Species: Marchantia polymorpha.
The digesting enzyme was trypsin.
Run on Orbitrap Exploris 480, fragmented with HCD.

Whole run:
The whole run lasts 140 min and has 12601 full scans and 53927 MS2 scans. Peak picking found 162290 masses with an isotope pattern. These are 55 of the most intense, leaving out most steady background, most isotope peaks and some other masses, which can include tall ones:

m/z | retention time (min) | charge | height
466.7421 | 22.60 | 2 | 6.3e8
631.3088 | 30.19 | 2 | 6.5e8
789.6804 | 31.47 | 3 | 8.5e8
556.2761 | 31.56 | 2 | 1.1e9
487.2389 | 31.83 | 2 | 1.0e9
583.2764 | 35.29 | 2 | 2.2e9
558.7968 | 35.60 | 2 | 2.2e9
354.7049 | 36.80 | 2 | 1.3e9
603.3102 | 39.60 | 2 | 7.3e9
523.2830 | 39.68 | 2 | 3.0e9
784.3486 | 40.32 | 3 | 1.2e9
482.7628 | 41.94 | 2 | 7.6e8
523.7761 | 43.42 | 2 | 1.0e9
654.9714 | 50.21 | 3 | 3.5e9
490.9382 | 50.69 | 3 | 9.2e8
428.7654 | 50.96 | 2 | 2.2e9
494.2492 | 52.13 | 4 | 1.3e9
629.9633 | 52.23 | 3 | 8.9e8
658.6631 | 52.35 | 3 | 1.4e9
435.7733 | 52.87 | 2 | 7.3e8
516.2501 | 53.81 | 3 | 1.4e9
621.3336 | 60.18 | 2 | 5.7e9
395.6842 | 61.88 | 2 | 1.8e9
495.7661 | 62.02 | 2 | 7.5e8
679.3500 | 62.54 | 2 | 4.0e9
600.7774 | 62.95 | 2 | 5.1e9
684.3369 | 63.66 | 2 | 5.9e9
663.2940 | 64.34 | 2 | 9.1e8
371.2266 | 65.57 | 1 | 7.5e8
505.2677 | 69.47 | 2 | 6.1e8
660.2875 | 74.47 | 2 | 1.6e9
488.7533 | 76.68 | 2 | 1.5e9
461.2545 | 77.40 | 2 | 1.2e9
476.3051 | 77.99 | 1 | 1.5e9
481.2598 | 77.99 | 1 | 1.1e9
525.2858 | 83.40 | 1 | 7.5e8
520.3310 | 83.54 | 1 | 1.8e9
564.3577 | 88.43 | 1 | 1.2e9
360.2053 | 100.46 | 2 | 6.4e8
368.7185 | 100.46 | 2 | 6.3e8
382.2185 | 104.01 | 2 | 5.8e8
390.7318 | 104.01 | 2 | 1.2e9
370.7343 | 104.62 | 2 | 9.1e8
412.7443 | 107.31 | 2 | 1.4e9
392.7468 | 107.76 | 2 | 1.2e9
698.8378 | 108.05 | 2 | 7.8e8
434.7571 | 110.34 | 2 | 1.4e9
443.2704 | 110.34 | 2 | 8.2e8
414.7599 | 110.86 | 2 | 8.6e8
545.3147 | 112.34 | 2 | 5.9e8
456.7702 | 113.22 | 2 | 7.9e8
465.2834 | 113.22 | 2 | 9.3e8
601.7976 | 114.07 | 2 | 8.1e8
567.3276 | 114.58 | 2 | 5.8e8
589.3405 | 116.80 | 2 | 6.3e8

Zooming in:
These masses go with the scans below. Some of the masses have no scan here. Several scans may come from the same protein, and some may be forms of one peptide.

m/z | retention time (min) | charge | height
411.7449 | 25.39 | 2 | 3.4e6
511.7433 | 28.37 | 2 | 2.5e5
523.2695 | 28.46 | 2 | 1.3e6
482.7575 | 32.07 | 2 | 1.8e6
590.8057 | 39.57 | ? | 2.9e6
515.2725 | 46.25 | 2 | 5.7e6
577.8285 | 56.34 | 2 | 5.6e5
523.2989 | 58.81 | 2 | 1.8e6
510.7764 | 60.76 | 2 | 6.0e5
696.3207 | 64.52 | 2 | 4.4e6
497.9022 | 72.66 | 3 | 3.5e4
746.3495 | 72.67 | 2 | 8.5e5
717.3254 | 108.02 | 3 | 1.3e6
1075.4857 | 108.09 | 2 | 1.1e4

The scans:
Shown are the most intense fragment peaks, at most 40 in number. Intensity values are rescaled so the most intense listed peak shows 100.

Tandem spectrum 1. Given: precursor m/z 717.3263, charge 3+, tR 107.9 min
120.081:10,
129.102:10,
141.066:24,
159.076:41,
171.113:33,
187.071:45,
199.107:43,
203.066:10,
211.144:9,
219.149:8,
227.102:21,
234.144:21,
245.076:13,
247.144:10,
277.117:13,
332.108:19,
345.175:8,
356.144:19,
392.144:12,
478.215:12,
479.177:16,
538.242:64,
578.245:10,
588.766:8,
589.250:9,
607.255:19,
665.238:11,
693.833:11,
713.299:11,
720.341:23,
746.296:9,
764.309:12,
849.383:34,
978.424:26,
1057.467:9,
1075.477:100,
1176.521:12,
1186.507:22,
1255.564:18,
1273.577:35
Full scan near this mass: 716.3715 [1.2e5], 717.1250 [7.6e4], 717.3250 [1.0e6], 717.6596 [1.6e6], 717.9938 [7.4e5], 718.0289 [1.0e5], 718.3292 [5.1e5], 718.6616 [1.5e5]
Hits:
  GESDEFVLPTPEELEDESK (prob. 99%)
Fragment matches:
  120.081 immonium F
  129.102 y1-H2O
  159.076 a2
  171.113 PT-CO internal
  187.071 b2
  199.107 PT internal
  203.066 SD internal
  211.144 LP internal
  219.149 FV-CO internal
  227.102 PE internal
  234.144 y2
  245.076 DE internal
  247.144 FV internal
  277.117 EF internal
  332.108 ESD internal
  345.175 y3-H2O
  356.144 PEE internal
  392.144 DEF internal
  478.215 y4
  479.177 SDEF internal
  538.242 y9++
  588.766 y10++
  589.250 y5-H2O
  607.255 y5
  665.238 b6
  693.833 y12++
  713.299 PEELED internal
  720.341 y6
  746.296 b7-H2O
  764.309 b7
  849.383 y7
  978.424 y8
  1176.521 y10
  1255.564 y11-H2O
  1273.577 y11

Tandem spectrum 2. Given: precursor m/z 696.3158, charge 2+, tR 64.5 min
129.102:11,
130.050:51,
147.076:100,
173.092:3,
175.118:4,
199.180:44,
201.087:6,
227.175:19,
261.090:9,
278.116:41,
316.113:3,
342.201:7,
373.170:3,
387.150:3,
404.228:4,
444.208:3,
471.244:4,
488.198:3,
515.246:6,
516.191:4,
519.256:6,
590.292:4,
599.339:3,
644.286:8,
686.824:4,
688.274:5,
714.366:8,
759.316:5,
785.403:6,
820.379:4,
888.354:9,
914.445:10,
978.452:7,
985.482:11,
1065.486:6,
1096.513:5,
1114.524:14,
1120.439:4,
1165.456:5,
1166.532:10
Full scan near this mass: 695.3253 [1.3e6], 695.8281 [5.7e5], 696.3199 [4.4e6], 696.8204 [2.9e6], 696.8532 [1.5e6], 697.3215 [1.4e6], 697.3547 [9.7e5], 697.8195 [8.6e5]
Hits:
  LLDEKDAEAEMQ (prob. 90%)
Fragment matches:
  130.050 y1-NH3
  147.076 y1
  173.092 AE-CO internal
  199.180 a2
  201.087 AE internal
  227.175 b2
  261.090 y2-NH3
  278.116 y2
  316.113 DAE internal
  342.201 b3
  373.170 DEK internal
  387.150 DAEA internal
  444.208 EKDA internal
  471.244 b4
  488.198 DEKD internal
  599.339 b5
  714.366 b6
  785.403 b7
  914.445 b8
  985.482 b9
  1096.513 b10-H2O
  1114.524 b10
  1165.456 y10

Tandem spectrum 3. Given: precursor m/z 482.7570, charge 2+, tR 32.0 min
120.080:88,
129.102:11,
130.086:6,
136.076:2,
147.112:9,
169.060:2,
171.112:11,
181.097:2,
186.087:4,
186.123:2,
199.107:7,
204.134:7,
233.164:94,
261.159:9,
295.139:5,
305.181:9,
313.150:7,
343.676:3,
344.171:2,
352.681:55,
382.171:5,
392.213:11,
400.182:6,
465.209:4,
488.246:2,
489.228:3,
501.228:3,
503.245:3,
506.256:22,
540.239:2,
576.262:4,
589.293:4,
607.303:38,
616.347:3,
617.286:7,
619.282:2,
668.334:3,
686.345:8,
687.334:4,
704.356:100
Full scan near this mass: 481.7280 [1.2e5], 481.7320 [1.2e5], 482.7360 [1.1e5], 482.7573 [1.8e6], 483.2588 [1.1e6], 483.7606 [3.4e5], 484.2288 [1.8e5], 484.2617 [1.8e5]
Hits:
  FIPTNSTGK (prob. 99%)
Fragment matches:
  120.080 immonium F
  129.102 y1-H2O
  130.086 y1-NH3
  147.112 y1
  171.112 PT-CO internal
  181.097 PT-H2O internal
  186.123 y2-H2O
  199.107 PT internal
  204.134 y2
  233.164 a2
  261.159 b2
  295.139 PTN-H2O internal
  305.181 y3
  313.150 PTN internal
  343.676 y7-H2O++
  344.171 y7-NH3++
  352.681 y7++
  392.213 y4
  400.182 PTNS internal
  488.246 y5-H2O
  489.228 y5-NH3
  501.228 PTNST internal
  506.256 y5
  589.293 y6-H2O
  607.303 y6
  686.345 y7-H2O
  687.334 y7-NH3
  704.356 y7

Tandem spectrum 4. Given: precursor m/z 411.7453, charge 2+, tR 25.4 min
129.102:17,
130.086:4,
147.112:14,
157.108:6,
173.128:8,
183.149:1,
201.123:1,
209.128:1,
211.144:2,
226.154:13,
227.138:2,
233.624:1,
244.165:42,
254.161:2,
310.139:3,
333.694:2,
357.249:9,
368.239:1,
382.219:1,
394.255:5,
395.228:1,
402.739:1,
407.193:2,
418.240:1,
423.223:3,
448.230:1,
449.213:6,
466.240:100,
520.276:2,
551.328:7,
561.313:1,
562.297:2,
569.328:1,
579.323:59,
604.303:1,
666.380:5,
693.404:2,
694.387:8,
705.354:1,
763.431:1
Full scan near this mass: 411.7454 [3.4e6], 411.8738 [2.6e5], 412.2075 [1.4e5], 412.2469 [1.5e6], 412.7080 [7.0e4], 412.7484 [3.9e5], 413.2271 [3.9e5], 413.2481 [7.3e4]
Hits:
  RPPDLPK (prob. 99%)
Fragment matches:
  129.102 y1-H2O
  130.086 y1-NH3
  147.112 y1
  183.149 LP-CO internal
  211.144 LP internal
  226.154 y2-H2O
  227.138 y2-NH3
  233.624 b4++
  244.165 y2
  254.161 b2
  310.139 PPD internal
  333.694 y6++
  357.249 y3
  402.739 p-H2O++
  423.223 PPDL internal
  448.230 b4-H2O
  449.213 b4-NH3
  466.240 b4
  520.276 PPDLP internal
  551.328 a5
  561.313 b5-H2O
  562.297 b5-NH3
  569.328 y5
  579.323 b5
  666.380 y6

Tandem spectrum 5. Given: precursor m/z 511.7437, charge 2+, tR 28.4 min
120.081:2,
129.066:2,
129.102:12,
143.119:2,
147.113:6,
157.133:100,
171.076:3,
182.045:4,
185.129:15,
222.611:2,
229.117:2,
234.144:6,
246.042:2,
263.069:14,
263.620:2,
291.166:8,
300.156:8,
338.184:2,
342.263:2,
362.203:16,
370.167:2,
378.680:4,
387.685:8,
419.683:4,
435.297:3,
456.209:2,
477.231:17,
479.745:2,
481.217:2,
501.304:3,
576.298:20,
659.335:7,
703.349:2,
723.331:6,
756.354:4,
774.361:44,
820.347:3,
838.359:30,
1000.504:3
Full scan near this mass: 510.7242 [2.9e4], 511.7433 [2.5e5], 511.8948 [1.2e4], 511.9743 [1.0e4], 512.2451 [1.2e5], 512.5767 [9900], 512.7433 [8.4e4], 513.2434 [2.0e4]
Hits:
  AIDM[Oxidation]VDAGSK (prob. 99%)
Fragment matches:
  129.066 AG internal
  129.102 y1-H2O
  147.113 y1
  157.133 a2
  185.129 b2
  229.117 ID internal
  234.144 y2
  263.069 DM[Oxidation] internal
  291.166 y3
  300.156 b3
  362.203 y4
  387.685 y8-CH4SO++
  419.683 y8++
  477.231 y5
  479.745 p-CH4SO++
  576.298 y6
  659.335 y7-CH4SO
  723.331 y7
  774.361 y8-CH4SO
  820.347 y8-H2O
  838.359 y8

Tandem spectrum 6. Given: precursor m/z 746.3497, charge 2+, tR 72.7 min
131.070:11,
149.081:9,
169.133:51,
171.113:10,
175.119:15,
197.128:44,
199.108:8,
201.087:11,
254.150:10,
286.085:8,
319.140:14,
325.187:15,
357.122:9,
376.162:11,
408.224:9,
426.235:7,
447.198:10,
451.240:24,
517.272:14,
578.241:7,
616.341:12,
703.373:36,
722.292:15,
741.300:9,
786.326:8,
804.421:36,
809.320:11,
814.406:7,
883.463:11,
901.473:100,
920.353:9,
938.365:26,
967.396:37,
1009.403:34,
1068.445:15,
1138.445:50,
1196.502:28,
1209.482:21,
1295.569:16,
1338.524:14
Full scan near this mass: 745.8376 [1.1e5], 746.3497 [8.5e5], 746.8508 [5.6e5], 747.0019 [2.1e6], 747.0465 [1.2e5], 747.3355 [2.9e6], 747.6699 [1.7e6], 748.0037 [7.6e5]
Hits:
  VPVGATPEYMAGHY (prob. 99%)
Fragment matches:
  169.133 a2
  197.128 b2
  254.150 PVG internal
  319.140 y2
  325.187 PVGA internal
  376.162 y3
  426.235 PVGAT internal
  447.198 y4
  578.241 y5
  741.300 y6
  967.396 y8
  1068.445 y9
  1196.502 y11
  1295.569 y12

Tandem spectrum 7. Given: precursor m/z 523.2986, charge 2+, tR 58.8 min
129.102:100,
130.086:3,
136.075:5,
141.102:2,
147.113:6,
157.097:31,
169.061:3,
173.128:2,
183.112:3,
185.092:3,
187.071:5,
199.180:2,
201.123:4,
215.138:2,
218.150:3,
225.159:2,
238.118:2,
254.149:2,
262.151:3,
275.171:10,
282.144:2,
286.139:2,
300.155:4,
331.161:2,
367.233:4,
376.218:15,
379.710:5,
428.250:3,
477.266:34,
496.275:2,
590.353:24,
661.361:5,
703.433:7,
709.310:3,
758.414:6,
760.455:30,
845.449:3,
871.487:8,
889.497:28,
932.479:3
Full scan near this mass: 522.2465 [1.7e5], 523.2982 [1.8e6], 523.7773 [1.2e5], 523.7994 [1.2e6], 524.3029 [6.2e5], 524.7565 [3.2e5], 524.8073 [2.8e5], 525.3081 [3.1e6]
Hits:
  GVEGLITTGAK (prob. 99%)
Fragment matches:
  129.102 a2
  130.086 y1-NH3
  147.113 y1
  157.097 b2
  169.061 EG-H2O internal
  187.071 EG internal
  201.123 y2-NH3
  215.138 IT internal
  218.150 y2
  275.171 y3
  282.144 EGL-H2O internal
  286.139 b3
  300.155 EGL internal
  331.161 TTGA internal
  376.218 y4
  477.266 y5
  590.353 y6
  703.433 y7
  760.455 y8
  871.487 y9-H2O
  889.497 y9

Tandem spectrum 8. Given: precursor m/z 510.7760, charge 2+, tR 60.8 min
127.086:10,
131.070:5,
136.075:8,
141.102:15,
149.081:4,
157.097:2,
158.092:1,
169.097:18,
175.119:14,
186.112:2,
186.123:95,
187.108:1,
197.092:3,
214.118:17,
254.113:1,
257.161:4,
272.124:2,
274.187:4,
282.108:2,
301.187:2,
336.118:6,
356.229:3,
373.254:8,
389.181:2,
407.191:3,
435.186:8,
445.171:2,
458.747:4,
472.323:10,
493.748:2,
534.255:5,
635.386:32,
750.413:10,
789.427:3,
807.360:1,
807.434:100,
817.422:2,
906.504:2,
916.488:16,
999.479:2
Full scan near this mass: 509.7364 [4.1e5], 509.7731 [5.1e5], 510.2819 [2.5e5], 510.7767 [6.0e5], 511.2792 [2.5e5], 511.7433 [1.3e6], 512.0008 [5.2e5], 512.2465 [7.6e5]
Hits:
  NVGDYVVVR (prob. 99%)
Fragment matches:
  136.075 immonium Y
  157.097 VG internal
  158.092 y1-NH3
  175.119 y1
  186.123 a2
  197.092 b2-NH3
  214.118 b2
  254.113 b3-NH3
  257.161 y2-NH3
  272.124 VGD internal
  274.187 y2
  336.118 GDY internal
  356.229 y3-NH3
  373.254 y3
  435.186 VGDY internal
  472.323 y4
  635.386 y5
  750.413 y6
  789.427 y7-H2O
  807.434 y7
  906.504 y8

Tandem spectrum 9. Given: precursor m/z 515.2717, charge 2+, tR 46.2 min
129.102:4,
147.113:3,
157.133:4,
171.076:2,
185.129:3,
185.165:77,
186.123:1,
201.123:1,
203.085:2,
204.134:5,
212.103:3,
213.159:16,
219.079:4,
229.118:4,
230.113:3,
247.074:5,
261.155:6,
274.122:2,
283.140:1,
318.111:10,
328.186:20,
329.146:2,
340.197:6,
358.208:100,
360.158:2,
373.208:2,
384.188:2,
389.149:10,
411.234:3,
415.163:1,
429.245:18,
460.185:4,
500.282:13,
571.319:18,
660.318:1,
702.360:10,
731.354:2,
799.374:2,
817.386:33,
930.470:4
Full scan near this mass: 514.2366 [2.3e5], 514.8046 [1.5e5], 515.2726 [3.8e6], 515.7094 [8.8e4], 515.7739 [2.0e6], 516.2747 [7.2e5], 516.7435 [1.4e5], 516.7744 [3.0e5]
Hits:
  VIDMAAAPGGK (prob. 99%)
Fragment matches:
  129.102 y1-H2O
  147.113 y1
  185.165 a2
  186.123 y2-H2O
  201.123 ID-CO internal
  203.085 MA internal
  204.134 y2
  212.103 PGG internal
  213.159 b2
  219.079 DM-CO internal
  229.118 ID internal
  247.074 DM internal
  261.155 y3
  274.122 MAA internal
  283.140 APGG internal
  318.111 DMA internal
  328.186 b3
  340.197 y4-H2O
  358.208 y4
  360.158 IDM internal
  389.149 DMAA internal
  429.245 y5
  500.282 y6
  571.319 y7
  702.360 y8
  799.374 y9-H2O
  817.386 y9
  930.470 y10

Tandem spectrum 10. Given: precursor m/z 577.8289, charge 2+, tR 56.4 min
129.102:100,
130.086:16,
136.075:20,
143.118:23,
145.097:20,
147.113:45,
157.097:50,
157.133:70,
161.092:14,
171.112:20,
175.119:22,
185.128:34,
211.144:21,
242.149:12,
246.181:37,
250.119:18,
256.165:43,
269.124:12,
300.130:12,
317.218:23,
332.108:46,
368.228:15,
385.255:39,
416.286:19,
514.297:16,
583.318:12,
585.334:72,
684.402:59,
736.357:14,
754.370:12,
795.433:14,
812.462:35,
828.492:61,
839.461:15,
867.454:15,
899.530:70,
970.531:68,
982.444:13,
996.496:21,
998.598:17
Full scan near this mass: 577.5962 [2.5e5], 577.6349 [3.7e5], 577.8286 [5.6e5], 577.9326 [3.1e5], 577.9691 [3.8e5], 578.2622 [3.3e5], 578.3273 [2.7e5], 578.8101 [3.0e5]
Hits:
  ALGTQVAEPLR (prob. 99%)
Fragment matches:
  157.133 a2
  175.119 y1
  185.128 b2
  242.149 b3
  368.228 y3-NH3
  385.255 y3
  514.297 y4
  585.334 y5
  684.402 y6
  795.433 y7-NH3
  812.462 y7
  839.461 a9
  867.454 b9
  970.531 y9
Probable second peptide in the scan: GVVAGNQLVAVK, 2+, precursor 577.85. Ions: y1 147.113, b2 157.097, y2 246.181, b3 256.165, y3 317.218, y4 416.286, y8 828.492, y9 899.530, y10 998.598

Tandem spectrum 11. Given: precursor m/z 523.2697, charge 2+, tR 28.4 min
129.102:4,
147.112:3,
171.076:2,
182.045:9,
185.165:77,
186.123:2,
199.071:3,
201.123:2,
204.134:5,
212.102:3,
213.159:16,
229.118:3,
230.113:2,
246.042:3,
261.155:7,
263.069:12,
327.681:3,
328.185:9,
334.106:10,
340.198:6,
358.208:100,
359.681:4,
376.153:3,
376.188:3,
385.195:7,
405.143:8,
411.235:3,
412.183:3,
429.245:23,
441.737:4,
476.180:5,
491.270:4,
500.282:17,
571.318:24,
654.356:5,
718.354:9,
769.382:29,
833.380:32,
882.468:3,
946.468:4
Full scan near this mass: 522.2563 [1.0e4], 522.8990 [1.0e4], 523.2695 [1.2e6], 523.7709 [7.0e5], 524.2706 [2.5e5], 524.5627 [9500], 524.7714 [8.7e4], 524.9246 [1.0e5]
Relative to scan 9, the neutral mass is about 16.00 Da heavier. Shared peaks include scan 9's b3, y1, y2, y3, y4, y5, y6 and y7. Moved by the same mass: that scan's y8 to 718.354, y9 to 833.380, y10 to 946.468.
Hits:
  VIDM[Oxidation]AAAPGGK (prob. 99%)
Fragment matches:
  129.102 y1-H2O
  147.112 y1
  185.165 a2
  186.123 y2-H2O
  201.123 ID-CO internal
  204.134 y2
  212.102 PGG internal
  213.159 b2
  229.118 ID internal
  261.155 y3
  263.069 DM[Oxidation] internal
  327.681 y8-CH4SO++
  328.185 b3
  334.106 DM[Oxidation]A internal
  340.198 y4-H2O
  358.208 y4
  359.681 y8++
  376.153 IDM[Oxidation] internal
  405.143 DM[Oxidation]AA internal
  429.245 y5
  491.270 p-CH4SO++
  500.282 y6
  571.318 y7
  654.356 y8-CH4SO
  718.354 y8
  769.382 y9-CH4SO
  833.380 y9
  882.468 y10-CH4SO
  946.468 y10

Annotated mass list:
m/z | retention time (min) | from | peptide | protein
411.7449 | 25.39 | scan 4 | RPPDLPK | 3'-phosphate/5'-hydroxy nucleic acid ligase (A0A176WT43)
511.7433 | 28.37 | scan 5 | AIDM[Oxidation]VDAGSK | 3'-phosphate/5'-hydroxy nucleic acid ligase (A0A176WT43)
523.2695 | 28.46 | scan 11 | VIDM[Oxidation]AAAPGGK | 3'-phosphate/5'-hydroxy nucleic acid ligase (A0A176WT43)
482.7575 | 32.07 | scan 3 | FIPTNSTGK | 3'-phosphate/5'-hydroxy nucleic acid ligase (A0A176WT43)
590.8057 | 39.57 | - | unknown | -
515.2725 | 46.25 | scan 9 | VIDMAAAPGGK | 3'-phosphate/5'-hydroxy nucleic acid ligase (A0A176WT43)
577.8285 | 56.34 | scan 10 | ALGTQVAEPLR | SH3 domain-containing protein (A0A176WAX3)
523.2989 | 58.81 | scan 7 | GVEGLITTGAK | SH3 domain-containing protein (A0A176WAX3)
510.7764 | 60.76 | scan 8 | NVGDYVVVR | SH3 domain-containing protein (A0A176WAX3)
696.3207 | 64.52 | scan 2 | LLDEKDAEAEMQ | 3'-phosphate/5'-hydroxy nucleic acid ligase (A0A176WT43)
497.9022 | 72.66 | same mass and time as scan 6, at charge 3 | VPVGATPEYMAGHY | 3'-phosphate/5'-hydroxy nucleic acid ligase (A0A176WT43)
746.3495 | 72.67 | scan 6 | VPVGATPEYMAGHY | 3'-phosphate/5'-hydroxy nucleic acid ligase (A0A176WT43)
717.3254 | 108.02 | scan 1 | GESDEFVLPTPEELEDESK | 3'-phosphate/5'-hydroxy nucleic acid ligase (A0A176WT43)
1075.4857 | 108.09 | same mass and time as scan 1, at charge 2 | GESDEFVLPTPEELEDESK | 3'-phosphate/5'-hydroxy nucleic acid ligase (A0A176WT43)

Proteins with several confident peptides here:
- Scans 1, 2, 3, 4, 5, 6, 9 and 11: 7 peptides of 3'-phosphate/5'-hydroxy nucleic acid ligase (AXG93_93s1330, A0A176WT43). These scans cover residues 115-123, 263-274, 279-304, 419-432, 454-464 and 566-575 of its 1488 residues.
- Scans 7, 8 and 10: 3 peptides of SH3 domain-containing protein (AXG93_4201s1390, A0A176WAX3). These scans cover residues 231-241, 291-301 and 478-486 of its 525 residues.